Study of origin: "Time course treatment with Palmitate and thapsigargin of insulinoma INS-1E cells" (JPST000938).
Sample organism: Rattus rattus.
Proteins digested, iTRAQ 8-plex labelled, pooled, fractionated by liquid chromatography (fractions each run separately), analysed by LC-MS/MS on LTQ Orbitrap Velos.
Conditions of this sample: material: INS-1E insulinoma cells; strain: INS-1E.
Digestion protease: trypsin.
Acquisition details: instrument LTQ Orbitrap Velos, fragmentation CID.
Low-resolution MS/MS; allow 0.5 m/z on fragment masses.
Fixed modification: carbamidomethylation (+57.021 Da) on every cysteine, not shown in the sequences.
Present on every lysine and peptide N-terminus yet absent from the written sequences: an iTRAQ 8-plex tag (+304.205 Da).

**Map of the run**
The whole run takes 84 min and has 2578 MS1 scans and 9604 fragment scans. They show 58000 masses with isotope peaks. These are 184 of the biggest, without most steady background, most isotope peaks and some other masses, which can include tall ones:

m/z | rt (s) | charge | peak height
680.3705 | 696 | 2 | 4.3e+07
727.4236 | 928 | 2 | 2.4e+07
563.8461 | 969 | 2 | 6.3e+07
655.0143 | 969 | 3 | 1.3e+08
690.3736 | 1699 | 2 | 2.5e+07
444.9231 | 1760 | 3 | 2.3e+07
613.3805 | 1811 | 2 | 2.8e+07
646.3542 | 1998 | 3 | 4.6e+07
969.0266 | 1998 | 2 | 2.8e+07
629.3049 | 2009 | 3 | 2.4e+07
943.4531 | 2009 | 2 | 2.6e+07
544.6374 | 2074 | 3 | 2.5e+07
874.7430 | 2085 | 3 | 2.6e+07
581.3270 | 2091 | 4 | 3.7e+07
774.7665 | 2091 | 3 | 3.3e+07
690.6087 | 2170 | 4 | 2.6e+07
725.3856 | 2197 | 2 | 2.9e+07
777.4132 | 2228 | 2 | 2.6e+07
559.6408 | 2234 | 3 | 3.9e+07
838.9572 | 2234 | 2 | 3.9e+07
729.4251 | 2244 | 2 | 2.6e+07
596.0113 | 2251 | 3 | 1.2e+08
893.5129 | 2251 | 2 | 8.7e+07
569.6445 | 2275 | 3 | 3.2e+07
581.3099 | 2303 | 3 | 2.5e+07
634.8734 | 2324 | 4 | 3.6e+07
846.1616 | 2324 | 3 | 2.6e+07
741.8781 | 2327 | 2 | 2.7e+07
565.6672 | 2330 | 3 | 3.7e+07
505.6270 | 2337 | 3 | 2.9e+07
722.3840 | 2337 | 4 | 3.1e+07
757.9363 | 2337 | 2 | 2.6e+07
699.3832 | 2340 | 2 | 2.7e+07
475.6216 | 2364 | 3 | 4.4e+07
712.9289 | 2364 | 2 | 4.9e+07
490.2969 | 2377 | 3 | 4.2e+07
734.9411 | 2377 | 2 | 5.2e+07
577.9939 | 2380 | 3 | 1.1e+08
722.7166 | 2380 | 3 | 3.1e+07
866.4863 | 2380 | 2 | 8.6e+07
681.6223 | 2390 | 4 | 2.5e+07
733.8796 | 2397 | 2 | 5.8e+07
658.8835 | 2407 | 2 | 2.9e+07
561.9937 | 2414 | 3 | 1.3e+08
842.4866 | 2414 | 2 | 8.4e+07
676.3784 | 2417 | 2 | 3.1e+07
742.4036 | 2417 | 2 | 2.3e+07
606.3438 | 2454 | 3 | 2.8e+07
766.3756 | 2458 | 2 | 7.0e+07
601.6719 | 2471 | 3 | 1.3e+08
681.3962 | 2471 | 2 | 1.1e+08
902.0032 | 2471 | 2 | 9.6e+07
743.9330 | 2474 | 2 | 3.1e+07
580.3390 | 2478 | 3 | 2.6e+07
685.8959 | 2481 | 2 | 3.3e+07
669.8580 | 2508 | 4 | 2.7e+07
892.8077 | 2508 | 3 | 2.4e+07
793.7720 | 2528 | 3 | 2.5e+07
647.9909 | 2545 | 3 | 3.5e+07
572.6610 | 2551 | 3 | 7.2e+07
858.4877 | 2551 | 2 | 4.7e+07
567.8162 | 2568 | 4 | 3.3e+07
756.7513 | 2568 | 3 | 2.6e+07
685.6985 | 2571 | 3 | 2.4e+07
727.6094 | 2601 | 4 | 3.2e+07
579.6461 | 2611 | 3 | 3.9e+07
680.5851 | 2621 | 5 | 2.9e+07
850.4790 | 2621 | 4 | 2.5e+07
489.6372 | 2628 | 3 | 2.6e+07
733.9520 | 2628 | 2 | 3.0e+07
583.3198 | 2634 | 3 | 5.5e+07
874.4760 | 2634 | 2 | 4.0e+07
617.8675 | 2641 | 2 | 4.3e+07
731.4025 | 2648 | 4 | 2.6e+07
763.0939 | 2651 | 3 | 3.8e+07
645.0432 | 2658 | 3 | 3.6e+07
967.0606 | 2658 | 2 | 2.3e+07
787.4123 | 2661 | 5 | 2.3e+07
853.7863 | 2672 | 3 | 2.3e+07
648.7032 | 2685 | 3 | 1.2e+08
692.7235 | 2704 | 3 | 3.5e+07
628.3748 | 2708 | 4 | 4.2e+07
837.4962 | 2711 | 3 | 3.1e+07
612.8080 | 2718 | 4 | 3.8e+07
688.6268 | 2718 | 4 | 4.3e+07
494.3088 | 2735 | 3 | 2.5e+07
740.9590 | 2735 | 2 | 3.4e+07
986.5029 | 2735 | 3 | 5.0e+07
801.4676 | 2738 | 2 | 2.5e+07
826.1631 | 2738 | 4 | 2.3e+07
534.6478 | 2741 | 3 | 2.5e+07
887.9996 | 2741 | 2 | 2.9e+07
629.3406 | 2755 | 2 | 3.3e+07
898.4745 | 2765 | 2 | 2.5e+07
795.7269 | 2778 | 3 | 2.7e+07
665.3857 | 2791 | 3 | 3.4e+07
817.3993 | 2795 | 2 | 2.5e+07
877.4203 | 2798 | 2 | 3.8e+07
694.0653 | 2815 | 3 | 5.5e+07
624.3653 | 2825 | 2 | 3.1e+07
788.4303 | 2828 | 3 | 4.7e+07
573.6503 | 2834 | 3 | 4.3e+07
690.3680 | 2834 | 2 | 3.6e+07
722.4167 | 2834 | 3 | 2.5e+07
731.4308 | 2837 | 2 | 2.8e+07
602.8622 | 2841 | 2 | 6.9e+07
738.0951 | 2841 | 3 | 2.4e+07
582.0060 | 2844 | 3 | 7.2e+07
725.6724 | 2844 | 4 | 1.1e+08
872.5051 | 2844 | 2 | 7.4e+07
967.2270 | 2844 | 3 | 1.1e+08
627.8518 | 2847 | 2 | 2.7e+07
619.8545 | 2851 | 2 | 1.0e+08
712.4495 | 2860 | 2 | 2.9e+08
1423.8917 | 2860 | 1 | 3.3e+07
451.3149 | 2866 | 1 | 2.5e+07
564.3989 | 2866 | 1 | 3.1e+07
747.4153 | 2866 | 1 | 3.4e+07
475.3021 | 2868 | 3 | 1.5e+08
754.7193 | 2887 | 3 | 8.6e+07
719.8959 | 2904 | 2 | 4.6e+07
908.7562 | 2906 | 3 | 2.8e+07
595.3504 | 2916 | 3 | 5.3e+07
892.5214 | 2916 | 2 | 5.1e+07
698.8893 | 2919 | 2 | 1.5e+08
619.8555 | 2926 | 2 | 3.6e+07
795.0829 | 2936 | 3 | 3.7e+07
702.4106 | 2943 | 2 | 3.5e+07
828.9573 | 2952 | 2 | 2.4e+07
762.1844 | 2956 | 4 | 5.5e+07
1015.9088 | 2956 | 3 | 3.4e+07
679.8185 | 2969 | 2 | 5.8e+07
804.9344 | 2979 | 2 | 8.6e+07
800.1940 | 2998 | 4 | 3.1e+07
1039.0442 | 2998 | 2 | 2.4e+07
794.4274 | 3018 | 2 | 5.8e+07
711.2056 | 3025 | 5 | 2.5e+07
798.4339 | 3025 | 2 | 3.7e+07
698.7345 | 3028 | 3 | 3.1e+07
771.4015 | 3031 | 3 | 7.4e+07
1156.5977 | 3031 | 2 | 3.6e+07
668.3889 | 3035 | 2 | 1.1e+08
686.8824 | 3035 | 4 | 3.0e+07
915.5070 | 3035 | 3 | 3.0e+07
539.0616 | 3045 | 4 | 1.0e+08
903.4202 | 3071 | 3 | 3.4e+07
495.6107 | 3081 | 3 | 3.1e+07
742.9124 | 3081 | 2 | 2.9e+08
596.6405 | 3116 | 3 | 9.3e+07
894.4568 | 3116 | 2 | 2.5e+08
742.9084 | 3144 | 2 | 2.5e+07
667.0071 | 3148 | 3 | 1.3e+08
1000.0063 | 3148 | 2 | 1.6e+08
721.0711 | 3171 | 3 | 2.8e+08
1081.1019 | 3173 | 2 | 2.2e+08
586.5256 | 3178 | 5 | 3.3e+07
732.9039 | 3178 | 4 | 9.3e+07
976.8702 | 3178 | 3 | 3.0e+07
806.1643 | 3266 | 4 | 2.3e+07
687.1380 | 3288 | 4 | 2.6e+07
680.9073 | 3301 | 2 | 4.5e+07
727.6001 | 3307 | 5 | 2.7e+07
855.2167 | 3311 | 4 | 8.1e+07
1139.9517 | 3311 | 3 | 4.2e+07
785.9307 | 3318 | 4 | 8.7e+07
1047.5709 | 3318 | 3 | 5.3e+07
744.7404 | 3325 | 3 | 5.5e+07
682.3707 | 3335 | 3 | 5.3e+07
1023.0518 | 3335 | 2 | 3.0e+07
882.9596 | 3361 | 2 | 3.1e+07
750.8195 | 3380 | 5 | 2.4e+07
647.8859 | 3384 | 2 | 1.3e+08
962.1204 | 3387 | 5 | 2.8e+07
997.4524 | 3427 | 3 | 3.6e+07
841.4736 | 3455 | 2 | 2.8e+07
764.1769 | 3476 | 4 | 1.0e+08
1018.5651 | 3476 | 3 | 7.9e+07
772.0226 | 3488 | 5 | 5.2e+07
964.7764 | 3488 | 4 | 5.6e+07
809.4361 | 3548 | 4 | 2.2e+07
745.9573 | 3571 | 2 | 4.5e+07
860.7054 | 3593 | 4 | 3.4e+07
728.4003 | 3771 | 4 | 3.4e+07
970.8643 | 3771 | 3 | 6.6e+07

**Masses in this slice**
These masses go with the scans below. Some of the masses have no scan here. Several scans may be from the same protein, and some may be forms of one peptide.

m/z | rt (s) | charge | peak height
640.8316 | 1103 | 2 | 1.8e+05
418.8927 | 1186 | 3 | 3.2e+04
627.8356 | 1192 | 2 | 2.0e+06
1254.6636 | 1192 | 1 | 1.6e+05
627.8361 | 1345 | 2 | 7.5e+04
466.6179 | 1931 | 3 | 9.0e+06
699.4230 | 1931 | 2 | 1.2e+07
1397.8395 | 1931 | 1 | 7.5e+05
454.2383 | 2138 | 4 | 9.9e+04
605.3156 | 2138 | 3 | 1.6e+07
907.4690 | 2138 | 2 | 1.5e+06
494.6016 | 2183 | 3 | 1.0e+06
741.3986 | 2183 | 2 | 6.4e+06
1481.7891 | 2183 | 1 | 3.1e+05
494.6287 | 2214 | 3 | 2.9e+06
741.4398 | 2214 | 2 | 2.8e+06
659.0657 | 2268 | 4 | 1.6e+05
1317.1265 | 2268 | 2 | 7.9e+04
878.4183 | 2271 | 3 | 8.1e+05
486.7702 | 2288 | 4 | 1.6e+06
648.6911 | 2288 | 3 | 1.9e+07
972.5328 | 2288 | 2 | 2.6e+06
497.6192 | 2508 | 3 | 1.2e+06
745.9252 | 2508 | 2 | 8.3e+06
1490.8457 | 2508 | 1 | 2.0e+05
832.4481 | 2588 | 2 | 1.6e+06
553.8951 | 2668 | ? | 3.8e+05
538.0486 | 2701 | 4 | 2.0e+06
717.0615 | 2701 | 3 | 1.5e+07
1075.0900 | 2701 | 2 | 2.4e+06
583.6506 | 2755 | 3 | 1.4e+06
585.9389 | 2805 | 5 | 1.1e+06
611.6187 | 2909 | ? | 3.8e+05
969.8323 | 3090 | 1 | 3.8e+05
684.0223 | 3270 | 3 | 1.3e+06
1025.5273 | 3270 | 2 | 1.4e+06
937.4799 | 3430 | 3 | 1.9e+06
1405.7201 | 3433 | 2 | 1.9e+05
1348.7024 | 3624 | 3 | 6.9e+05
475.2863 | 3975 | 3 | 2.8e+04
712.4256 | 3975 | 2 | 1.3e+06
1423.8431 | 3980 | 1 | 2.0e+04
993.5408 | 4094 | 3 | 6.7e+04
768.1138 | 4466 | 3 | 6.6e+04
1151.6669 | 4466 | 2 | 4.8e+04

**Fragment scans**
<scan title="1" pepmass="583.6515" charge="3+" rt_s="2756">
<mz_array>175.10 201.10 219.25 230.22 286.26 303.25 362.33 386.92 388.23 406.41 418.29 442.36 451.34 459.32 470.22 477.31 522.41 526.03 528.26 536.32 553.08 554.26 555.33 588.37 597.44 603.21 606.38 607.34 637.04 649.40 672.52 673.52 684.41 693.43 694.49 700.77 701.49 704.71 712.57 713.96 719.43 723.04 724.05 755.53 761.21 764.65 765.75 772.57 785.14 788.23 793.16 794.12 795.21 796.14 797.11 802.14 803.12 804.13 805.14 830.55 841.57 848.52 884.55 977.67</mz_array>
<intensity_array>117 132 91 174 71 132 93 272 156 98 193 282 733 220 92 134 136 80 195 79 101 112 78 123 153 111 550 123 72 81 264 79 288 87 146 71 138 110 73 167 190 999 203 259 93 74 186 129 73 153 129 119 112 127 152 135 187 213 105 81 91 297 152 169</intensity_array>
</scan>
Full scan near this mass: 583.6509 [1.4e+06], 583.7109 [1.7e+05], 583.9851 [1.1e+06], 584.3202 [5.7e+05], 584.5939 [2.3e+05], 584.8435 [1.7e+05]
Marked peaks: y1 (175.10), y2-NH3 (286.26), y2 (303.25), y6(2+) (386.92), b1 (406.41), y7(2+) (451.34), y3 (459.32), b2 (477.31), y4 (588.37), b3 (606.38), b3 M+1 (607.34), y11(2+) (672.52), y5-NH3 (684.41), y5 (701.49), b4 (719.43), y6 (772.57), b11(2+) (788.23), b5 (848.52)
Rank 1: TAELEEALERQR
Confidence in the match: 99%
Source protein: Liprin-alpha-3 (Ppfia3, Q91Z79, Rattus norvegicus)

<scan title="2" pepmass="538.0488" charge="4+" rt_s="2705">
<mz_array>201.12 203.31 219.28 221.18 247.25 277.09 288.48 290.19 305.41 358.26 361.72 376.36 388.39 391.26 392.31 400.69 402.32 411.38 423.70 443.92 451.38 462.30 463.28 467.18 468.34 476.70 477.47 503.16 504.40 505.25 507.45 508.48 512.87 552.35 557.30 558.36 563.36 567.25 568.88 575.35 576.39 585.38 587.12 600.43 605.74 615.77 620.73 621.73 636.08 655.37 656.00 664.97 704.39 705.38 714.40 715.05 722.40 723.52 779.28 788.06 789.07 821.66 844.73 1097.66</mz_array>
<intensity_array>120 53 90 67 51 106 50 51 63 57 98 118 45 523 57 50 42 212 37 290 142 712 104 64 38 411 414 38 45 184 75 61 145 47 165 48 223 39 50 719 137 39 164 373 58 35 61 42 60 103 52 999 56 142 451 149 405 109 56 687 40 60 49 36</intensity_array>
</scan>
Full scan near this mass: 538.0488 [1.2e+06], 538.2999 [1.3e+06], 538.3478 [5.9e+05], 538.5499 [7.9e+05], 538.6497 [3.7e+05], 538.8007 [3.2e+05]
Marked peaks: y2 (290.19), y6(2+) (361.72), y3 (391.26), y3 M+1 (392.31), y7(2+) (411.38), y4 (462.30), y4 M+1 (463.28), b3(2+) (477.47), y5-H2O (557.30), y5 (575.35), y5 M+1 (576.39), b5(2+) (600.43), b6(2+) (664.97), y6-H2O (704.39), y6-NH3 or b7-H2O(2+) (705.38), b7(2+) (714.40), y6 (722.40), y6 M+1 (723.52), b8(2+) (788.06), y7 (821.66), b9(2+) (844.73), y9 (1097.66)
Rank 1: TDKVFEVM[+15.9949]LATDR
Confidence in the match: 99%
Source protein: Protein-L-isoaspartate(D-aspartate) O-methyltransferase (Pcmt1, P22062, Rattus norvegicus)

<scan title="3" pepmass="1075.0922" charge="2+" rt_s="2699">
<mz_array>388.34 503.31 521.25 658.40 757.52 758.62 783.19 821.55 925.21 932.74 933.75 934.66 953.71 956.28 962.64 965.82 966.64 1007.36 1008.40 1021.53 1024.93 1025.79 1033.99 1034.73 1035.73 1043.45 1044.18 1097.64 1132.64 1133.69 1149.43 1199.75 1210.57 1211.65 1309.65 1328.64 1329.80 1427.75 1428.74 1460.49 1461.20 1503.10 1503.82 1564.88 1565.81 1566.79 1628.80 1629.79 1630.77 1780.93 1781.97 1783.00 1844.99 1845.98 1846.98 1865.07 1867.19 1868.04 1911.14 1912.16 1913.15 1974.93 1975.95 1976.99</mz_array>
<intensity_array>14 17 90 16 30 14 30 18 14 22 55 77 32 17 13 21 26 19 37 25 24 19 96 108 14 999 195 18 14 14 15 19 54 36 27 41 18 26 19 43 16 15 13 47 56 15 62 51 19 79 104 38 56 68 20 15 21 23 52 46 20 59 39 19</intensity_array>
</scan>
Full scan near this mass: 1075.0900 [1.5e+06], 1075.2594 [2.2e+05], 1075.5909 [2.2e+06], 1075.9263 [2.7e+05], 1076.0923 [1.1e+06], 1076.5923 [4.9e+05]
Marked peaks: b2 (521.25), b3 (953.71), b4-H2O (1034.73), b6 (1328.64), b6 M+1 (1329.80), b7 (1427.75), b7 M+1 (1428.74), y11 (1628.80), y11 M+1 (1629.79), b12 (1974.93), b12 M+1 (1975.95)
Rank 1: TDKVFEVM[+15.9949]LATDR
Confidence in the match: 90%
Source protein: Protein-L-isoaspartate(D-aspartate) O-methyltransferase (Pcmt1, P22062, Rattus norvegicus)

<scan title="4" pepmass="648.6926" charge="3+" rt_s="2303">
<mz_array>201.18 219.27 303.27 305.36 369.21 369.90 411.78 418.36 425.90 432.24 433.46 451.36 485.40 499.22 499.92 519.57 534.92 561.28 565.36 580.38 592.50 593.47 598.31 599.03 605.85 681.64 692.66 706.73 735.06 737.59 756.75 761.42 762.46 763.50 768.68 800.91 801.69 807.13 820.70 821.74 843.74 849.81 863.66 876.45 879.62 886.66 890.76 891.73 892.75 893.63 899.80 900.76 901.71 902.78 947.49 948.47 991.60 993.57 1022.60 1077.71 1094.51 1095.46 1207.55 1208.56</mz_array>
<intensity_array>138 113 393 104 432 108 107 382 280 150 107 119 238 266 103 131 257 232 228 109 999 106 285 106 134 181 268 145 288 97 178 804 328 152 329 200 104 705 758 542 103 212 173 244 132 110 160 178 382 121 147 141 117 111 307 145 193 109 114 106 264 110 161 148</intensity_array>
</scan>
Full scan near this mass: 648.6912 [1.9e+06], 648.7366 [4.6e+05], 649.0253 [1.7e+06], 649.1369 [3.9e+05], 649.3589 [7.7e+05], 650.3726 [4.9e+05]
Marked peaks: y2 (303.27), b1(2+) (369.21), b2(2+) (425.90), y3 (432.24), b4(2+) (534.92), y4 (561.28), b5(2+) (592.50), b7(2+) (692.66), b1 (737.59), y6 (761.42), y6 M+1 (762.46), y7 (876.45), y8 (947.49), y8 M+1 (948.47), y9 (1094.51), y9 M+1 (1095.46), y10 (1207.55), y10 M+1 (1208.56)
Rank 1: KLFADAEEEQR
Confidence in the match: 99%
Source protein: Vesicle-fusing ATPase (Nsf, Q9QUL6, Rattus norvegicus)

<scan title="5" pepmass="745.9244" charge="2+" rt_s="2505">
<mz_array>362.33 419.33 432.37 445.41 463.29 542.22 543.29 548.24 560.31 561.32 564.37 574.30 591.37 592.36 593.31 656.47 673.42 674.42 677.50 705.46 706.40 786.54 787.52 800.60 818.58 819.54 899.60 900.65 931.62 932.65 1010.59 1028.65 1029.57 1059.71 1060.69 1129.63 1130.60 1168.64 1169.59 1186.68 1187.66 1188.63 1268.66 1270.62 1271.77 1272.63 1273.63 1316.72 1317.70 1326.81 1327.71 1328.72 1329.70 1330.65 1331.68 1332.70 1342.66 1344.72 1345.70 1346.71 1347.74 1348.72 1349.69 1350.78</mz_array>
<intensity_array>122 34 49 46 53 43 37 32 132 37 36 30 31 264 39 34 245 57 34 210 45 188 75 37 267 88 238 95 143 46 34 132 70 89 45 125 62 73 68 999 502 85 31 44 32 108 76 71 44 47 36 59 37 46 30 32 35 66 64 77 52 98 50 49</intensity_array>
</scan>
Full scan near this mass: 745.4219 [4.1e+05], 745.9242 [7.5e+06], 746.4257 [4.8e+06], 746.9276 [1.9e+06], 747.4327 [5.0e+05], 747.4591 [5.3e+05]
Marked peaks: b1 (362.33), y3 (432.37), b2-H2O (445.41), b2 (463.29), y4 (560.31), y4 M+1 (561.32), a3 (564.37), b3-H2O (574.30), b3 (592.36), b3 M+1 (593.31), y5-NH3 (656.47), y5 (673.42), y5 M+1 (674.42), a4 (677.50), b4 (705.46), b4 M+1 (706.40), y6 (786.54), y6 M+1 (787.52), b5-H2O (800.60), b5 (818.58), b5 M+1 (819.54), y7 (899.60), y7 M+1 (900.65), b6 (931.62), b6 M+1 (932.65), y8-H2O (1010.59), y8 (1028.65), y8 M+1 (1029.57), b7 (1059.71), b7 M+1 (1060.69), y9 (1129.63), y9 M+1 (1130.60), b9 (1316.72), b9 M+1 (1317.70)
Rank 1: GTELLLQQER
Confidence in the match: 99%
Source protein: Leucyl-cystinyl aminopeptidase (Lnpep, P97629, Rattus norvegicus)

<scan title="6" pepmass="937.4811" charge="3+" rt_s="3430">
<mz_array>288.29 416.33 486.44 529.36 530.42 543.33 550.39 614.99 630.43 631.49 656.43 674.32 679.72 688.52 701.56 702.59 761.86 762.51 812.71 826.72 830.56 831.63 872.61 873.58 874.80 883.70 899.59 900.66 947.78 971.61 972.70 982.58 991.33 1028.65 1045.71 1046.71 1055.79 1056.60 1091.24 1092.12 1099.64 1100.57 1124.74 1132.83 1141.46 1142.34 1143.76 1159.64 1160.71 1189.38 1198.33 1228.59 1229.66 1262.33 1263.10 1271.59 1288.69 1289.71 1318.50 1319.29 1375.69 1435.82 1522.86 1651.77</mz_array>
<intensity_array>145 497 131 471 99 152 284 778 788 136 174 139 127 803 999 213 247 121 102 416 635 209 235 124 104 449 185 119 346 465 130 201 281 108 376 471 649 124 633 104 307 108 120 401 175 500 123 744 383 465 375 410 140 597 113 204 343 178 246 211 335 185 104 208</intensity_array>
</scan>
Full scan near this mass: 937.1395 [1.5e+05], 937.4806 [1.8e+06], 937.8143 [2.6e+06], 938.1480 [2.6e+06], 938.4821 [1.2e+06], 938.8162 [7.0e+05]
Marked peaks: y2 (288.29), y3 (416.33), b6(2+) (486.44), y4 (529.36), y4 M+1 (530.42), b2 (543.33), b7(2+) (550.39), b8(2+) (614.99), y5 (630.43), y5 M+1 (631.49), b3 (656.43), b9(2+) (688.52), y6 (701.56), y6 M+1 (702.59), b10(2+) (761.86), b11(2+) (826.72), y7 (830.56), y7 M+1 (831.63), b5 (872.61), b5 M+1 (873.58), b12(2+) (883.70), y8-H2O (899.59), y8-H2O M+1 (900.66), b13(2+) (947.78), b6 (971.61), b6 M+1 (972.70), b14(2+) (991.33), y9-NH3 (1028.65), y9 (1045.71), b15-H2O(2+) (1046.71), b15(2+) (1055.79), b16(2+) (1091.24), b7 (1099.64), b7 M+1 (1100.57), b17-H2O(2+) (1132.83), b17(2+) (1141.46), y10 (1159.64), y10 M+1 (1160.71), b18-H2O(2+) (1189.38), b18(2+) (1198.33), b8 (1228.59), b8 M+1 (1229.66), b19(2+) (1262.33), y11 (1288.69), y11 M+1 (1289.71), b9 (1375.69), y12 (1435.82), b10 (1522.86), b11 (1651.77)
Rank 1: THLSEVQEFFENQSEATLQLR
Confidence in the match: 99%
Source protein: Leucyl-cystinyl aminopeptidase (Lnpep, P97629, Rattus norvegicus)

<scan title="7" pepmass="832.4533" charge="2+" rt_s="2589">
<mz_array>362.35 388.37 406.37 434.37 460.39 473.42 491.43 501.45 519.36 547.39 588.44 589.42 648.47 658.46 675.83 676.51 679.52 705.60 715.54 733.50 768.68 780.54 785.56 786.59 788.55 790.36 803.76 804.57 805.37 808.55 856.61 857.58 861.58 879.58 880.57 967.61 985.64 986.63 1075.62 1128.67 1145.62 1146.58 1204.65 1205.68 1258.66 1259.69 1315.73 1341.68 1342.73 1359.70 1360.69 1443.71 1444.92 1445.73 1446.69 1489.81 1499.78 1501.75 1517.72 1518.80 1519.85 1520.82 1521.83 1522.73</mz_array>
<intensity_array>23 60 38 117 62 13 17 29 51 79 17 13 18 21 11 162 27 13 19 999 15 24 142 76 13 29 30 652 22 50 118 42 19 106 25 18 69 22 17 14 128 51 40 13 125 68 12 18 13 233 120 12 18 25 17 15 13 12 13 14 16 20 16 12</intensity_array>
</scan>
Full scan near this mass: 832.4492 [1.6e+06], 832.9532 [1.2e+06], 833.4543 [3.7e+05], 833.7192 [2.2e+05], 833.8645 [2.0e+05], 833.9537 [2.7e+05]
Marked peaks: b1 (406.37), y4 (460.39), b2-H2O (501.45), b2 (519.36), b3 (679.52), a4 (780.54), y7 (785.56), y7 M+1 (786.59), b4-H2O (790.36), b4 (808.55), y8 (856.61), y8 M+1 (857.58), b5 (879.58), b5 M+1 (880.57), y9 (985.64), y9 M+1 (986.63), y10 (1145.62), y10 M+1 (1146.58), b8 (1204.65), b8 M+1 (1205.68), y11 (1258.66), y11 M+1 (1259.69)
Rank 1: TLCEAPVESVVR
Confidence in the match: 99%
Source protein: Aspartate--tRNA ligase, mitochondrial (Dars2, Q3KRD0, Rattus norvegicus)

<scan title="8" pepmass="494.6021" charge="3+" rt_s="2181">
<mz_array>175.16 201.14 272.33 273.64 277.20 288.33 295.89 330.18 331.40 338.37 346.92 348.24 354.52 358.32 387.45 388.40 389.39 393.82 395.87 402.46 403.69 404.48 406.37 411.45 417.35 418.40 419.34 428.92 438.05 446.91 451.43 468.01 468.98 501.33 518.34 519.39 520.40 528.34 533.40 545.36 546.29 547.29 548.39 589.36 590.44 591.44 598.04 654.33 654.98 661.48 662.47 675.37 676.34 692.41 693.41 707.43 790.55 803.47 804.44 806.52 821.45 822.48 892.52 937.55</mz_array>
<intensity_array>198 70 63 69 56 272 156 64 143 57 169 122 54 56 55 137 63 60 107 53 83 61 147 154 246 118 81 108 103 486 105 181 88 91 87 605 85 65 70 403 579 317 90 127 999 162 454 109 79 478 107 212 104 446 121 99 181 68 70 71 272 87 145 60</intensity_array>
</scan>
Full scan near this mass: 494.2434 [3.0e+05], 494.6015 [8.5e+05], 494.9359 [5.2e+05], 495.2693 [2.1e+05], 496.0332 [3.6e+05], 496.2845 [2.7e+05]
Marked peaks: y1 (175.16), y2 (288.33), y5(2+) (346.92), b5(2+) (395.87), b1 (406.37), y6(2+) (411.45), y3 (417.35), y7(2+) (446.91), b2-H2O (501.33), b2 (519.39), b2 M+1 (520.40), y4-NH3 (528.34), b7(2+) (533.40), y4 (545.36), b3 (590.44), b3 M+1 (591.44), b8(2+) (598.04), b9(2+) (654.33), b4 (661.48), b4 M+1 (662.47), y5-NH3 (675.37), y5-NH3 M+1 (676.34), y5 (692.41), y5 M+1 (693.41), b5 (790.55), y6-H2O (803.47), y6-NH3 (804.44), y6 (821.45), y6 M+1 (822.48), y7 (892.52), b6 (937.55)
Rank 1: TLAAEM[+15.9949]QELR
Confidence in the match: 99%
Source protein: Cell cycle and apoptosis regulator 2 (Ccar2, F1LM55, Rattus norvegicus)

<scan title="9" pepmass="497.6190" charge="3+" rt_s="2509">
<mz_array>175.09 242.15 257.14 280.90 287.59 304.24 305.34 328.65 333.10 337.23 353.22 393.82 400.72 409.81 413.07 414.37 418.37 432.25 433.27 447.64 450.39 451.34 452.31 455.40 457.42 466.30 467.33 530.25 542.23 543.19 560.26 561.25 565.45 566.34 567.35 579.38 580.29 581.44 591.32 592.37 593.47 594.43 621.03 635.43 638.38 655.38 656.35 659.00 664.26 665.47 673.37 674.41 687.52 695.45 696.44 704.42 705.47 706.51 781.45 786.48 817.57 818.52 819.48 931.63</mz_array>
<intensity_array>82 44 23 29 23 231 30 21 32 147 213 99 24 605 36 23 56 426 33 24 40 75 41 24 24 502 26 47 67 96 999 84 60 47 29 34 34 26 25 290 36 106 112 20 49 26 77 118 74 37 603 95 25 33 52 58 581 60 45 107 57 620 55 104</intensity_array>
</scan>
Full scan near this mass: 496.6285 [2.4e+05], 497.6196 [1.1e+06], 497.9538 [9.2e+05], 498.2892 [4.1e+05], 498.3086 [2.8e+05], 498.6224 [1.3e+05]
Same neutral mass as scan 5, at another charge and at about the same time. The peaks in common include scan 5's b3, b4, b5, b6, y3, y4, y5 and y6.
Marked peaks: y1 (175.09), y2 (304.24), y5(2+) (337.23), b4(2+) (353.22), y6(2+) (393.82), b5(2+) (409.81), y3 (432.25), y3 M+1 (433.27), y7(2+) (450.39), b6(2+) (466.30), y4-NH3 (543.19), y4 (560.26), y4 M+1 (561.25), y9(2+) (565.45), b3 (592.37), b3 M+1 (593.47), b8(2+) (594.43), b9(2+) (659.00), y5 (673.37), y5 M+1 (674.41), b4 (705.47), b4 M+1 (706.51), y6 (786.48), b5 (818.52), b5 M+1 (819.48), b6 (931.63)
Rank 1: GTELLLQQER
Confidence in the match: 99%
Source protein: Leucyl-cystinyl aminopeptidase (Lnpep, P97629, Rattus norvegicus)

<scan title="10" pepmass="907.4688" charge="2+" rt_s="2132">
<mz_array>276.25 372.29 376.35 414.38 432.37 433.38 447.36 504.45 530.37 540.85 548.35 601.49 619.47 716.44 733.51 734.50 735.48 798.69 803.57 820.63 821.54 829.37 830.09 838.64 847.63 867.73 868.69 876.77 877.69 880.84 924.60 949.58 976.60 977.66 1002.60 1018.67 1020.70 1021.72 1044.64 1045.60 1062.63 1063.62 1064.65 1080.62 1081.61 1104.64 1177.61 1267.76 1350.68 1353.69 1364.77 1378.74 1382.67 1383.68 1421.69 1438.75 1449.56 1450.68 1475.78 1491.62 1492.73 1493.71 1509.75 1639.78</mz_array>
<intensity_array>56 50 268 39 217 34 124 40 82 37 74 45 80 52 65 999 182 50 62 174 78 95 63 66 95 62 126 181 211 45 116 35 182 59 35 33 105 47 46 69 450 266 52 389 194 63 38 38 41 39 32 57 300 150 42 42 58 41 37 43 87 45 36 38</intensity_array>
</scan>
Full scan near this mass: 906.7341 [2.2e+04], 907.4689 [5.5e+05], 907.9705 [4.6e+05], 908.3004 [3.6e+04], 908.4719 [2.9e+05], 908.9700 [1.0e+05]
Marked peaks: y2 (276.25), b1 (376.35), y3-H2O (414.38), y3 (432.37), y3 M+1 (433.38), b2 (447.36), b3-H2O or y4-NH3 (530.37), y8(2+) (540.85), b3 (548.35), b4-H2O (601.49), b4 (619.47), b5-H2O (716.44), b5 (734.50), b5 M+1 (735.48), b12(2+) or y6-H2O (820.63), y6 (838.64), b6 (847.63), y7-H2O (949.58), b7 (976.60), b7 M+1 (977.66), y8-H2O (1062.63), y8 (1080.62), y8 M+1 (1081.61), b8 (1104.64), y9-H2O (1177.61), b9 (1267.76), y11-NH3 (1350.68), b10-H2O (1364.77), b10 (1382.67), b10 M+1 (1383.68), y12-NH3 (1421.69), y12 (1438.75), b12 (1639.78)
Rank 1: AATADLEQYDRTR
Confidence in the match: 99%
Source protein: Nucleobindin-2 (Nucb2, Q9JI85, Rattus norvegicus)

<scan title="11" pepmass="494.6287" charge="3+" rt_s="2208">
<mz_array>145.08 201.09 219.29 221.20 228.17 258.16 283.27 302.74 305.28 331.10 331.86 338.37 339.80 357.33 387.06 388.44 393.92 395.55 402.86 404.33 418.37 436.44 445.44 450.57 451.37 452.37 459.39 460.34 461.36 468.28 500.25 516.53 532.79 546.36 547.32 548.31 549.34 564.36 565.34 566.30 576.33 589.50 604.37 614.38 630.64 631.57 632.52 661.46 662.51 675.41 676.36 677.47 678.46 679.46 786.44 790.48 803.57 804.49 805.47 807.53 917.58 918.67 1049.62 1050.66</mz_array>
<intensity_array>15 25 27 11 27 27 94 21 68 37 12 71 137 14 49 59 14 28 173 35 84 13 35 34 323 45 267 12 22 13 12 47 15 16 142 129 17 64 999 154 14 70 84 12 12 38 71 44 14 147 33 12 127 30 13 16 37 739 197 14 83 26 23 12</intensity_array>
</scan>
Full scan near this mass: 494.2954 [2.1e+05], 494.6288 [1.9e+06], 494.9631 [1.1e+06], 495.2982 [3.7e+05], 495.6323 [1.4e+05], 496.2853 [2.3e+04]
Marked peaks: y2(2+) (283.27), b4(2+) (338.37), y3(2+) (339.80), b5(2+) (402.86), y4(2+) (404.33), b1 (418.37), y1 (451.37), y1 M+1 (452.37), b6(2+) or y6-H2O(2+) (459.39), b7(2+) (516.53), b2 (547.32), y2 (565.34), y2 M+1 (566.30), b3 (604.37), y3-NH3 (661.46), y3-NH3 M+1 (662.51), b4 (675.41), b4 M+1 (676.36), y3 (678.46), y3 M+1 (679.46), b5 (804.49), b5 M+1 (805.47), y4 (807.53), b6 (917.58), b6 M+1 (918.67)
Rank 1: LEGAEINK
Confidence in the match: 99%
Source protein: Kinesin-like protein KIF2A (Kif2a, Q9WV63, Rattus norvegicus) (or a close relative)

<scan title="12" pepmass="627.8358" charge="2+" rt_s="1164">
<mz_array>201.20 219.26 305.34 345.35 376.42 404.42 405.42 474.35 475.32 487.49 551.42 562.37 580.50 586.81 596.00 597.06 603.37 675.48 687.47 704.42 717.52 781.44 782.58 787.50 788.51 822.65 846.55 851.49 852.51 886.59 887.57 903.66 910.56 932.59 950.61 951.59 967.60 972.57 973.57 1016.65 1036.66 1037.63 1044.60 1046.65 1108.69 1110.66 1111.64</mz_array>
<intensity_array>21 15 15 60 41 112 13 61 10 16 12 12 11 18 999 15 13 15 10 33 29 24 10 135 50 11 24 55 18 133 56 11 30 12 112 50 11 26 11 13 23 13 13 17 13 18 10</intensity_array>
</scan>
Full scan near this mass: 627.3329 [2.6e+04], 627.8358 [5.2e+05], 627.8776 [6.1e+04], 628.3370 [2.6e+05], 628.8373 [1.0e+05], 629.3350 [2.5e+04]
Marked peaks: y3 (345.35), a1 (376.42), b1 (404.42), b1 M+1 (405.42), y4 (474.35), y4 M+1 (475.32), y6 (704.42), b4 (781.44), b4 M+1 (782.58), y7 (851.49), y7 M+1 (852.51), b5 (910.56), b6-NH3 (950.61), b6-NH3 M+1 (951.59)
Rank 1: VM[+15.9949]TEEGLR
Confidence in the match: 90%
Source protein: Phosphatidylserine lipase ABHD16A (Abhd16a, Q6MG55, Rattus norvegicus)

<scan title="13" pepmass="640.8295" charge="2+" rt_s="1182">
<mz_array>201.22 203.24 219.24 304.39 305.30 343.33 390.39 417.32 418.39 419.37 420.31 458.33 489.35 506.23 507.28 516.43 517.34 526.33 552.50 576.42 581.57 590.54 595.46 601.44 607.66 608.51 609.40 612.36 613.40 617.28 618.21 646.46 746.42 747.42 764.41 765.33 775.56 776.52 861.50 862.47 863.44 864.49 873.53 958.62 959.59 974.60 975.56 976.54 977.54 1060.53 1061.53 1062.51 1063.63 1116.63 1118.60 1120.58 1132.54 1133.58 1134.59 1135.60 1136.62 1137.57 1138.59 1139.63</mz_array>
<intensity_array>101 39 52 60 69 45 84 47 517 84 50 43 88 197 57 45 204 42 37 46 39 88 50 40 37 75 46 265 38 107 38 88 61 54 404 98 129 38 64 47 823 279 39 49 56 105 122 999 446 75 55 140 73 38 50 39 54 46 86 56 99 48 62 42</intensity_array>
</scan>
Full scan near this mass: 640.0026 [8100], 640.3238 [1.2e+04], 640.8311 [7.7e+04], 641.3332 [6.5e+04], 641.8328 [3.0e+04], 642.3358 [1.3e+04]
Marked peaks: a1 (390.39), b1 (418.39), b1 M+1 (419.37), a2 (489.35), y4 (506.23), y4 M+1 (507.28), b2 (517.34), y5-H2O (617.28), b3 (646.46), y6-H2O (746.42), y6 (764.41), y6 M+1 (765.33), b4 (775.56), b4 M+1 (776.52), y7 (863.44), y7 M+1 (864.49)
Rank 1: LVEECNGR
Confidence in the match: 55%
Runners-up: something else, probability 45%
Source protein: Phosphatidylserine lipase ABHD16A (Abhd16a, Q6MG55, Rattus norvegicus), if the peptide is right

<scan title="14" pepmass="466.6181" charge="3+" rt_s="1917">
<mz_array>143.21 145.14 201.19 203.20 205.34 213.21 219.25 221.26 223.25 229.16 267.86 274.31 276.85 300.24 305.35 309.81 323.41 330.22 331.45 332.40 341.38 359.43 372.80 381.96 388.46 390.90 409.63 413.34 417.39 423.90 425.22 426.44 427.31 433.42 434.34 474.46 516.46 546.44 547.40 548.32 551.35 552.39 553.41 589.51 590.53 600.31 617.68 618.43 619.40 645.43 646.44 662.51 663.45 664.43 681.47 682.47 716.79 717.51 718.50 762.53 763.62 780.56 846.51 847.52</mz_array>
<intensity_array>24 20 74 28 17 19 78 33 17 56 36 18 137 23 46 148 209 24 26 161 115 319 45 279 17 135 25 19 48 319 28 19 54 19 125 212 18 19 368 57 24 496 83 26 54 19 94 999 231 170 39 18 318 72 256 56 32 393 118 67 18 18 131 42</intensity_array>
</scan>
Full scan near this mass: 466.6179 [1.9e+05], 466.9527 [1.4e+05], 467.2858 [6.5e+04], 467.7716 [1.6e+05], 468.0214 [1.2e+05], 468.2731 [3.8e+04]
Marked peaks: y2(2+) (276.85), b3(2+) (309.81), y3(2+) (341.38), b4(2+) (359.43), y4-H2O(2+) (381.96), y4(2+) (390.90), b5(2+) (423.90), b1 (434.34), b6(2+) (474.46), b2 (547.40), b2 M+1 (548.32), y2 (552.39), y2 M+1 (553.41), a3 (590.53), b3 (618.43), b3 M+1 (619.40), y3-H2O (663.45), y3 (681.47), y3 M+1 (682.47), b4 (717.51), b4 M+1 (718.50), y4-H2O (762.53), y4-H2O M+1 (763.62), y4 (780.56), b5 (846.51), b5 M+1 (847.52)
Rank 1: ELAVETK
Confidence in the match: 99%
Source protein: Vesicle-fusing ATPase (Nsf, Q9QUL6, Rattus norvegicus)

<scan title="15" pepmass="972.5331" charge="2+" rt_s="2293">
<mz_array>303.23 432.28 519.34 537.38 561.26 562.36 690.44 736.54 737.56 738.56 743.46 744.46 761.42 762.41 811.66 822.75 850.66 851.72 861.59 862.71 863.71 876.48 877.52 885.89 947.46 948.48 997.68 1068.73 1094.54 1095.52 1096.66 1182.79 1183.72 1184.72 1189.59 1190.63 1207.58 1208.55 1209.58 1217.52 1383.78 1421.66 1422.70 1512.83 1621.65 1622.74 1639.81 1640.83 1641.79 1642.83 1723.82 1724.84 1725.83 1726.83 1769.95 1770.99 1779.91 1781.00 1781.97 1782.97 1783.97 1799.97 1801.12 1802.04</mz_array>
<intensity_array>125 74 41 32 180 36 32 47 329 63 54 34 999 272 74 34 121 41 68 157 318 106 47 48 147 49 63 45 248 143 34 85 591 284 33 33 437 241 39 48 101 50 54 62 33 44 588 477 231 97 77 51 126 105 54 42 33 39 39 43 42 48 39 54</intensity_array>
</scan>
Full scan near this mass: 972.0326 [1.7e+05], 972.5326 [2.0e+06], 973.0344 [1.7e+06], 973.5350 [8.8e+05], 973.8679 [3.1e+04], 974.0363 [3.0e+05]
The same neutral mass as scan 4, at another charge and at about the same time. Shared peaks include that scan's y2, y3, y4, y6, y7, y8, y9 and y10.
Marked peaks: y2 (303.23), y3 (432.28), y4 (561.26), y4 M+1 (562.36), y5 (690.44), b1 (737.56), b1 M+1 (738.56), y6-H2O (743.46), y6 (761.42), y6 M+1 (762.41), a2 (822.75), b2 (850.66), b2 M+1 (851.72), y7 (876.48), y7 M+1 (877.52), y8 (947.46), y8 M+1 (948.48), b3 (997.68), b4 (1068.73), y9 (1094.54), y9 M+1 (1095.52), b5 (1183.72), b5 M+1 (1184.72), y10-H2O (1189.59), y10 (1207.58), y10 M+1 (1208.55), b7 (1383.78), b8 (1512.83), b10 (1769.95), b10 M+1 (1770.99)
Rank 1: KLFADAEEEQR
Confidence in the match: 99%
Source protein: Vesicle-fusing ATPase (Nsf, Q9QUL6, Rattus norvegicus)

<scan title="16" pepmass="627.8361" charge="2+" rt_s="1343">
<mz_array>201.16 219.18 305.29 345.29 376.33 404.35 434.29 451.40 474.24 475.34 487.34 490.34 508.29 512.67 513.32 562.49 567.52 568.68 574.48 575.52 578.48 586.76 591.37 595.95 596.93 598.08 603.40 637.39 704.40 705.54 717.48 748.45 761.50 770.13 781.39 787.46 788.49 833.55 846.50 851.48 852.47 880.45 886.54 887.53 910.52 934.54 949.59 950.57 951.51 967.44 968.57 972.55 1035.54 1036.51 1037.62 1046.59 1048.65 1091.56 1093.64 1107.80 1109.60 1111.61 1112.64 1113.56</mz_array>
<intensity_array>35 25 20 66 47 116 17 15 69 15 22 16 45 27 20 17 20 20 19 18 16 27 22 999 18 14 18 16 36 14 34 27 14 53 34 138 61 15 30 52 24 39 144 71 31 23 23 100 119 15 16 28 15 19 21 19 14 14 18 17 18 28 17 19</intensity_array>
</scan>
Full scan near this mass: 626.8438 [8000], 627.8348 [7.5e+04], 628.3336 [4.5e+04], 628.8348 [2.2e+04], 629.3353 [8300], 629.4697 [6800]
Same precursor as scan 12, but 3 min later. Shared peaks include scan 12's b1, b4, b5, y3, y4, y6 and y7.
Marked peaks: y3 (345.29), a1 (376.33), b1 (404.35), y4 (474.24), y4 M+1 (475.34), y6 (704.40), y6 M+1 (705.54), b4 (781.39), y7 (851.48), y7 M+1 (852.47), b5 (910.52), b6-H2O (949.59), b6-NH3 (950.57)
Rank 1: VM[+15.9949]TEEGLR
Confidence in the match: 90%
Source protein: Phosphatidylserine lipase ABHD16A (Abhd16a, Q6MG55, Rattus norvegicus)

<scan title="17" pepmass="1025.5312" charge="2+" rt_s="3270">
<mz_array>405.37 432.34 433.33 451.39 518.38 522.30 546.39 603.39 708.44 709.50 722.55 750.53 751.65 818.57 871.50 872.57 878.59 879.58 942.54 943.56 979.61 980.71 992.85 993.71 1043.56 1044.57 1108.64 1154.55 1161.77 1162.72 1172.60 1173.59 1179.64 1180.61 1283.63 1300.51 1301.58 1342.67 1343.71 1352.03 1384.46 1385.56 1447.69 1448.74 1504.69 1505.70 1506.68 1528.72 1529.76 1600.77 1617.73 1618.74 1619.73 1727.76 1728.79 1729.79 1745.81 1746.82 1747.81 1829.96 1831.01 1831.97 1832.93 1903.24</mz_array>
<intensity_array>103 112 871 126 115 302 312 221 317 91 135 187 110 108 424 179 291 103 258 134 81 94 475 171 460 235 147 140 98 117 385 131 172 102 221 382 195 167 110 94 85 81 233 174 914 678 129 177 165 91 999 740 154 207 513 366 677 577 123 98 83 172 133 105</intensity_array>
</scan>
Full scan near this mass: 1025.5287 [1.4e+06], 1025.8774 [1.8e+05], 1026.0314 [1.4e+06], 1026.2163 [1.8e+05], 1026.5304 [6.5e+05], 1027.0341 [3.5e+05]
Marked peaks: a1 (405.37), b1 (433.33), a2 (518.38), y4 (522.30), b2 (546.39), b3 (603.39), y6 (708.44), y6 M+1 (709.50), a4 (722.55), b4 (750.53), b4 M+1 (751.65), y7 (871.50), y7 M+1 (872.57), b5 (878.59), b5 M+1 (879.58), y8 (942.54), y8 M+1 (943.56), a6 (979.61), y9 (1043.56), y9 M+1 (1044.57), b7 (1108.64), y10-H2O (1154.55), b8-NH3 (1162.72), y10 (1172.60), y10 M+1 (1173.59), b8 (1179.64), b8 M+1 (1180.61), y11-NH3 (1283.63), y11 (1300.51), y11 M+1 (1301.58), b9 (1342.67), b9 M+1 (1343.71), y12 (1447.69), y12 M+1 (1448.74), y13 (1504.69), y13 M+1 (1505.70), b11 (1528.72), b11 M+1 (1529.76), y14-NH3 (1600.77), y14 (1617.73), y14 M+1 (1618.74)
Rank 1: QLGFQETAYGEFLSR
Confidence in the match: 99%
Source protein: GTPase activating protein and VPS9 domains 1 (Gapvd1, A0A8I5Y674, Rattus norvegicus)

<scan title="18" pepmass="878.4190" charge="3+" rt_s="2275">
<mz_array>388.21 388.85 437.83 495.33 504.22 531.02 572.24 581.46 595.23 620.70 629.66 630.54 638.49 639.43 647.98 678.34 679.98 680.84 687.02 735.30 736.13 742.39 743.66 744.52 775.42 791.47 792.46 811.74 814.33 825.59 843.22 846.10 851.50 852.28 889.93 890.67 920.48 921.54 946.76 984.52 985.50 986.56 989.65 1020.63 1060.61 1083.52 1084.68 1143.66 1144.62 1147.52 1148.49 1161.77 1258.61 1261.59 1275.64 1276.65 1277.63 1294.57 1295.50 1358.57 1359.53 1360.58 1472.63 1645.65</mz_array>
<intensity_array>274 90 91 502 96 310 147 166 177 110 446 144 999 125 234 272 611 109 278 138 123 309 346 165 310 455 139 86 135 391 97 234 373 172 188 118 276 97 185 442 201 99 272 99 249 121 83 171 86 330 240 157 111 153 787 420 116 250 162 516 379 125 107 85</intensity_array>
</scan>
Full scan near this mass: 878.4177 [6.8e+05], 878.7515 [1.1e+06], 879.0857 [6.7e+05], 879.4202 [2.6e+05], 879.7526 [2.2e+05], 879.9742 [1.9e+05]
Marked peaks: b4(2+) (388.21), b5(2+) (437.83), b6(2+) (495.33), b7(2+) (531.02), b8(2+) (581.46), y4 (595.23), b9(2+) (638.49), b10-NH3(2+) or b10-H2O(2+) (678.34), y10(2+) (679.98), b10(2+) (687.02), y5 (742.39), b11(2+) (743.66), b4 (775.42), b12(2+) (825.59), b13(2+) (889.93), b14(2+) (946.76), y7 (984.52), y7 M+1 (985.50), b6 (989.65), b7 (1060.61), b8-H2O (1143.66), y8 (1147.52), y8 M+1 (1148.49), b8 (1161.77), b9-NH3 (1258.61), y9 (1261.59), b9 (1275.64), b9 M+1 (1276.65), y10 (1358.57), y10 M+1 (1359.53), y11 (1472.63)
Rank 1: RAQDVDATNPNYEIM[+15.9949]CM[+15.9949]IR
Confidence in the match: 99%
Source protein: Kinesin-like protein KIF2A (Kif2a, Q9WV63, Rattus norvegicus)

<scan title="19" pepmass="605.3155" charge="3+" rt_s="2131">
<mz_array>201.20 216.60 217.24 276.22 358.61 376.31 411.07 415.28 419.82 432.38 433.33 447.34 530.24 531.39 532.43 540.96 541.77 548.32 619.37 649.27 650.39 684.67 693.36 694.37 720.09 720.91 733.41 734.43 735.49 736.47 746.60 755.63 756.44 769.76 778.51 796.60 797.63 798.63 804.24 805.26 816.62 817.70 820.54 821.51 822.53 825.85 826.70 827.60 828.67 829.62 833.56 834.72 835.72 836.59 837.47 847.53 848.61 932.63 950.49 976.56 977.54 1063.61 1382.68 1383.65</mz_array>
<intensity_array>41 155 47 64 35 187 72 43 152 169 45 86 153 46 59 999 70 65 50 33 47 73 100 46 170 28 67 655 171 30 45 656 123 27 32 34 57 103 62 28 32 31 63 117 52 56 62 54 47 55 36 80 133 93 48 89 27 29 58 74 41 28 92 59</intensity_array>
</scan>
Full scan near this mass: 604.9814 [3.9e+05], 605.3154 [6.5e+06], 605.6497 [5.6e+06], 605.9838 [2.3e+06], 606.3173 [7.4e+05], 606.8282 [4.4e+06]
The same neutral mass as scan 10, in a different charge state and at about the same time. Shared peaks include scan 10's b4, b5, b6, b7, b10, y2, y3 and y8(2+).
Marked peaks: y3(2+) (216.60), y2 (276.22), b1 (376.31), y6(2+) (419.82), y3 (432.38), y3 M+1 (433.33), b2 (447.34), y4-NH3 or b3-H2O (530.24), y8(2+) (540.96), b3 (548.32), b4 (619.37), y5-NH3 (693.36), y5-NH3 M+1 (694.37), y12(2+) (720.09), b5 (734.43), b5 M+1 (735.49), y6-NH3 (821.51), y6-NH3 M+1 (822.53), b6-H2O (829.62), b6 (847.53), b6 M+1 (848.61), y7-NH3 (950.49), b7 (976.56), b7 M+1 (977.54), b10 (1382.68), b10 M+1 (1383.65)
Rank 1: AATADLEQYDRTR
Confidence in the match: 99%
Source protein: Nucleobindin-2 (Nucb2, Q9JI85, Rattus norvegicus)

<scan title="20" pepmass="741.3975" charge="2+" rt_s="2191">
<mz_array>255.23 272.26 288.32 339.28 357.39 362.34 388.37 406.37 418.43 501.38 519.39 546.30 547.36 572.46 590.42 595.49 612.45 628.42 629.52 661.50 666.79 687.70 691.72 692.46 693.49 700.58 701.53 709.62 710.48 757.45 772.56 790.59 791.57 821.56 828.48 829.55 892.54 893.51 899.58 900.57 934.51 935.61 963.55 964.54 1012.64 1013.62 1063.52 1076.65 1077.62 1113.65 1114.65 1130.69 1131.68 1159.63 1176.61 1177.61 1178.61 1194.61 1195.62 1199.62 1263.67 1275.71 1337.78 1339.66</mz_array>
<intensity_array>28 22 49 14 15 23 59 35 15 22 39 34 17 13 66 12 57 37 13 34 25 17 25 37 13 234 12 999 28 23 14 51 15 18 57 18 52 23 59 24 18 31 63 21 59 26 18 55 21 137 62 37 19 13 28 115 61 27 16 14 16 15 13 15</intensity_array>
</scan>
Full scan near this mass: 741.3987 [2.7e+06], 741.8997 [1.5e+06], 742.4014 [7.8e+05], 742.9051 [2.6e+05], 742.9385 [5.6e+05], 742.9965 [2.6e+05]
Same neutral mass as scan 8, at another charge and at about the same time. Recurring here: that scan's b1, b2, b3, b4, b5, y2, y5 and y7.
Marked peaks: y2 (288.32), b1 (406.37), b2-H2O (501.38), b2 (519.39), b3 (590.42), b4 (661.50), y5 (692.46), y5 M+1 (693.49), b5-H2O (772.56), b5 (790.59), b5 M+1 (791.57), y7 (892.54), y7 M+1 (893.51), y8 (963.55), y8 M+1 (964.54), y9 (1076.65), y9 M+1 (1077.62), b8-H2O (1176.61), b8-NH3 (1177.61), b8-NH3 M+1 (1178.61), b8 (1194.61), b8 M+1 (1195.62)
Rank 1: TLAAEM[+15.9949]QELR
Confidence in the match: 99%
Source protein: Cell cycle and apoptosis regulator 2 (Ccar2, F1LM55, Rattus norvegicus)

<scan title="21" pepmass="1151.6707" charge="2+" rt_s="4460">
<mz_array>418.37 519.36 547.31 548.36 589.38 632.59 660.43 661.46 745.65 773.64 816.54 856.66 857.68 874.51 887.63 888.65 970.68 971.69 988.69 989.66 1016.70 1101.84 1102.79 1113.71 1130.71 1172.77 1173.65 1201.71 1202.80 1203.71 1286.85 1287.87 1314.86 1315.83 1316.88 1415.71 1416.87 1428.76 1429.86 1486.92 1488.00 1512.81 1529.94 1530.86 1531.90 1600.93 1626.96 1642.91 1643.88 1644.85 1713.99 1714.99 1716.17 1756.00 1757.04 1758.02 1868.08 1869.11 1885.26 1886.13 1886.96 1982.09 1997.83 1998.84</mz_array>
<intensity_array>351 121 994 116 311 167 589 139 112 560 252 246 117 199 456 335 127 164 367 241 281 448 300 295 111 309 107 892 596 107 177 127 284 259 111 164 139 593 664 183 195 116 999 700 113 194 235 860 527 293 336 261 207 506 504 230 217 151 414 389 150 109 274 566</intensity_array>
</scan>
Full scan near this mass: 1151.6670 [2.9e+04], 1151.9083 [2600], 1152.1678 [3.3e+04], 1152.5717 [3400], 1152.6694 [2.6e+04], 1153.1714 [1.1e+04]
Marked peaks: b1 (418.37), a2 (519.36), b2 (547.31), b2 M+1 (548.36), y5 (589.38), a3 (632.59), b3 (660.43), b3 M+1 (661.46), a4 (745.65), b4 (773.64), y7 (816.54), b5-H2O (856.66), b5-H2O M+1 (857.68), b5 (874.51), y8 (887.63), b6-H2O (970.68), b6-NH3 (971.69), b6 (988.69), b6 M+1 (989.66), y9 (1016.70), b7 (1101.84), b7 M+1 (1102.79), y10-NH3 (1113.71), y10 (1130.71), b8 (1172.77), b8 M+1 (1173.65), y11 (1201.71), y11 M+1 (1202.80), b9 (1286.85), b9 M+1 (1287.87), y12 (1314.86), y12 M+1 (1315.83), b10 (1415.71), b10 M+1 (1416.87), y13 (1428.76), y13 M+1 (1429.86), b11 (1486.92), b11 M+1 (1488.00), y14-NH3 (1512.81), y14 (1529.94), y14 M+1 (1530.86), b12 (1600.93), y15 (1642.91), y15 M+1 (1643.88), b13 (1713.99), b13 M+1 (1714.99), y16 (1756.00), y16 M+1 (1757.04), y17-NH3 (1868.08), y17-NH3 M+1 (1869.11), y17 (1885.26), y17 M+1 (1886.13)
Rank 1: LEILTNLANEANISTLLR
Confidence in the match: 99%
Source protein: AP-3 complex subunit beta (Ap3b1, A0ABK0LIE5, Rattus norvegicus)

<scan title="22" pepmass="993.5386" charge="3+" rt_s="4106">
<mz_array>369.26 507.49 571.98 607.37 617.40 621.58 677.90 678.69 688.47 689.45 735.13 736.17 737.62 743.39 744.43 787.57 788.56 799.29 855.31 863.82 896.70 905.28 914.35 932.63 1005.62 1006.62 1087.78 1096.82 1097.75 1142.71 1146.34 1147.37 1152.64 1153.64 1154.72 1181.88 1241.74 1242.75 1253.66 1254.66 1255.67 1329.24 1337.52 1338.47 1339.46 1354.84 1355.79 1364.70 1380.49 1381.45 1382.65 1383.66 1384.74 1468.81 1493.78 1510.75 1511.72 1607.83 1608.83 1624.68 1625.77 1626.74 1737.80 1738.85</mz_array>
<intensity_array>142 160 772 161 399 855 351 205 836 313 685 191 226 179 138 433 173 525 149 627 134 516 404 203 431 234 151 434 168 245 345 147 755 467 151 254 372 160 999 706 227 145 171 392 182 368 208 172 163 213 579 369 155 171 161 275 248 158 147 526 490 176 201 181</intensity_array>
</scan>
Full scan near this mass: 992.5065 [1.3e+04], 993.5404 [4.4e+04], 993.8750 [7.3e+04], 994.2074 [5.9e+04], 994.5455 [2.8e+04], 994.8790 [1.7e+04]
Marked peaks: b1(2+) (369.26), b3(2+) (507.49), b4(2+) (571.98), y5 (617.40), b5(2+) (621.58), b6(2+) (677.90), y6 (688.47), y6 M+1 (689.45), b7(2+) (735.13), b1 (737.62), y7 (787.57), y7 M+1 (788.56), b8(2+) (799.29), b9(2+) (863.82), b10-H2O(2+) (905.28), b10(2+) (914.35), y8 (1005.62), y8 M+1 (1006.62), b12-H2O(2+) (1087.78), b12(2+) (1096.82), b4 (1142.71), b13(2+) (1146.34), y9 (1152.64), y9 M+1 (1153.64), b14(2+) (1181.88), b5 (1241.74), b5 M+1 (1242.75), y10 (1253.66), y10 M+1 (1254.66), b6 (1354.84), b6 M+1 (1355.79), y11-H2O (1364.70), y11 (1382.65), y11 M+1 (1383.66), b7 (1468.81), y12-NH3 (1493.78), y12 (1510.75), y12 M+1 (1511.72), y13-NH3 (1607.83), y13-NH3 M+1 (1608.83), y13 (1624.68), y13 M+1 (1625.77), y14 (1737.80), y14 M+1 (1738.85)
Rank 1: KFEEVINQETFW[+31.9898]VASEILR
Confidence in the match: 90%
Source protein: Rap guanine nucleotide exchange factor 2 (Rapgef2, F1M386, Rattus norvegicus)

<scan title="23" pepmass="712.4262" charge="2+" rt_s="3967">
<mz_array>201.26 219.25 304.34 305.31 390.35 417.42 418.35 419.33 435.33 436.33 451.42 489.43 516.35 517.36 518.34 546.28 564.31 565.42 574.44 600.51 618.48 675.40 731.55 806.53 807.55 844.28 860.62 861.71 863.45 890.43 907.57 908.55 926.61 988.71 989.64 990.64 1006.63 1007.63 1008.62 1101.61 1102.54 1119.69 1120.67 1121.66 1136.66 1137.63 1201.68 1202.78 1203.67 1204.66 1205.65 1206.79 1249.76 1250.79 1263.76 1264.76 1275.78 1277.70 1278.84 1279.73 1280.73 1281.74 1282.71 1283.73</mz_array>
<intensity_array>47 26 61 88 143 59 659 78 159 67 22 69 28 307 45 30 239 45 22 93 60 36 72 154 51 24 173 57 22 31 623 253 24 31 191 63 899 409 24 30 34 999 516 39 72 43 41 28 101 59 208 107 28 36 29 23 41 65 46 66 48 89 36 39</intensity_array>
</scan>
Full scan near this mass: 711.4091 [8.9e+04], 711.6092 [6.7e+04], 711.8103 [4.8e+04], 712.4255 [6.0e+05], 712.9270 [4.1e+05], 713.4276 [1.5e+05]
Marked peaks: a1 (390.35), b1 (418.35), b1 M+1 (419.33), y3 (435.33), a2 (489.43), b2 (517.36), b2 M+1 (518.34), y4-H2O (546.28), y4 (564.31), y4 M+1 (565.42), b3-H2O (600.51), b3 (618.48), y5-H2O (675.40), b4 (731.55), y6 (806.53), y6 M+1 (807.55), b5 (860.62), b5 M+1 (861.71), y7-NH3 (890.43), y7 (907.57), y7 M+1 (908.55), b6 (989.64), b6 M+1 (990.64), y8 (1006.63), y8 M+1 (1007.63), b7 (1136.66), b7 M+1 (1137.63), b8 (1249.76)
Rank 1: LVTLEEFLR
Confidence in the match: 99%
Source protein: Nucleobindin-2 (Nucb2, Q9JI85, Rattus norvegicus)

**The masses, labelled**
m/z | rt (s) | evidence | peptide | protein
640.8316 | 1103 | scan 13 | LVEECNGR (uncertain) | Abhd16a, if the peptide is right
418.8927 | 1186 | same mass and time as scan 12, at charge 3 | VM[+15.9949]TEEGLR | Abhd16a
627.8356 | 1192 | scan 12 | VM[+15.9949]TEEGLR | Abhd16a
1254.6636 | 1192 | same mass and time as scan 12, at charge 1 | VM[+15.9949]TEEGLR | Abhd16a
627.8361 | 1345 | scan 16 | VM[+15.9949]TEEGLR | Abhd16a
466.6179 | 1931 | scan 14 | ELAVETK | Nsf
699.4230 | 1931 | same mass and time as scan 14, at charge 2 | ELAVETK | Nsf
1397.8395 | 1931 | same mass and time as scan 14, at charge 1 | ELAVETK | Nsf
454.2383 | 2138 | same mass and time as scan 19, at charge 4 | AATADLEQYDRTR | Nucb2
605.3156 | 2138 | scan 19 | AATADLEQYDRTR | Nucb2
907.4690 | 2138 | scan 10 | AATADLEQYDRTR | Nucb2
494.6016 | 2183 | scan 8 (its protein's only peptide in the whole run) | TLAAEM[+15.9949]QELR | Ccar2 (rests on one peptide)
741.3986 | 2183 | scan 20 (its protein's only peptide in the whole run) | TLAAEM[+15.9949]QELR | Ccar2 (rests on one peptide)
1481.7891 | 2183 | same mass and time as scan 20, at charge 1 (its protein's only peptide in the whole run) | TLAAEM[+15.9949]QELR | Ccar2 (rests on one peptide)
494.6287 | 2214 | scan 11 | LEGAEINK | Kif2a (or a close relative)
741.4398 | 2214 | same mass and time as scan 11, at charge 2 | LEGAEINK | Kif2a (or a close relative)
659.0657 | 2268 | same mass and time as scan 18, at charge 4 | RAQDVDATNPNYEIM[+15.9949]CM[+15.9949]IR | Kif2a
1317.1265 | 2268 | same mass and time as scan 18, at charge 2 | RAQDVDATNPNYEIM[+15.9949]CM[+15.9949]IR | Kif2a
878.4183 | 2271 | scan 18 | RAQDVDATNPNYEIM[+15.9949]CM[+15.9949]IR | Kif2a
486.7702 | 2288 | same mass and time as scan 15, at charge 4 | KLFADAEEEQR | Nsf
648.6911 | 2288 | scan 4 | KLFADAEEEQR | Nsf
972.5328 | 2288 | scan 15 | KLFADAEEEQR | Nsf
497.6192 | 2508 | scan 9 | GTELLLQQER | Lnpep
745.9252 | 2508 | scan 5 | GTELLLQQER | Lnpep
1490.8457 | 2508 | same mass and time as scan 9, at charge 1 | GTELLLQQER | Lnpep
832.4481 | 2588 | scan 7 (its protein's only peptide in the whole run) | TLCEAPVESVVR | Dars2 (rests on one peptide)
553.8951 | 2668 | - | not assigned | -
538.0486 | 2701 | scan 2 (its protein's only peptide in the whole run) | TDKVFEVM[+15.9949]LATDR | Pcmt1 (rests on one peptide)
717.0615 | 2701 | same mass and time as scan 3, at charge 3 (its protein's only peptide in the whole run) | TDKVFEVM[+15.9949]LATDR | Pcmt1 (rests on one peptide)
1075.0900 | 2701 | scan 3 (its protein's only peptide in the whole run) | TDKVFEVM[+15.9949]LATDR | Pcmt1 (rests on one peptide)
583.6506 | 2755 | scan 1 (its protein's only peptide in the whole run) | TAELEEALERQR | Ppfia3 (rests on one peptide)
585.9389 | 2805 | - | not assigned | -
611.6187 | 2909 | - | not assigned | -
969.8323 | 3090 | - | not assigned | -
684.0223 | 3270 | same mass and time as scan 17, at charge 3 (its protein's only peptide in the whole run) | QLGFQETAYGEFLSR | Gapvd1 (rests on one peptide)
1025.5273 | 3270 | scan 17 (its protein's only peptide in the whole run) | QLGFQETAYGEFLSR | Gapvd1 (rests on one peptide)
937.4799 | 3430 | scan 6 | THLSEVQEFFENQSEATLQLR | Lnpep
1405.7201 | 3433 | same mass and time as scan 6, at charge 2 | THLSEVQEFFENQSEATLQLR | Lnpep
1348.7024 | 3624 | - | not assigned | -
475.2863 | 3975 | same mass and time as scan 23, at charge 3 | LVTLEEFLR | Nucb2
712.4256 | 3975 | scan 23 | LVTLEEFLR | Nucb2
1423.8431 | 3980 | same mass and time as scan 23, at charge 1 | LVTLEEFLR | Nucb2
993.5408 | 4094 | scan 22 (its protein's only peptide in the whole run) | KFEEVINQETFW[+31.9898]VASEILR | Rapgef2 (rests on one peptide)
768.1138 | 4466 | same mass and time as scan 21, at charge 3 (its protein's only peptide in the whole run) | LEILTNLANEANISTLLR | Ap3b1 (rests on one peptide)
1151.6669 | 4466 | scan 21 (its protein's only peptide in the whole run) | LEILTNLANEANISTLLR | Ap3b1 (rests on one peptide)

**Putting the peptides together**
- Scans 4, 14 and 15: 2 peptides of Vesicle-fusing ATPase (Nsf, Q9QUL6, Rattus norvegicus). These scans cover residues 304-314 and 428-434 of its 744 residues.
- Scans 5, 6 and 9: 2 peptides of Leucyl-cystinyl aminopeptidase (Lnpep, P97629, Rattus norvegicus). These scans cover residues 625-634 and 978-998 of its 1025 residues.
- Scans 10, 19 and 23: 2 peptides of Nucleobindin-2 (Nucb2, Q9JI85, Rattus norvegicus). These scans cover residues 161-173 and 312-320 of its 420 residues.
- Scans 11 and 18: 2 peptides of Kinesin-like protein KIF2A (Kif2a, Q9WV63, Rattus norvegicus). These scans cover residues 183-201 and 475-482 of its 705 residues. 1 of the peptides could also come from a close relative.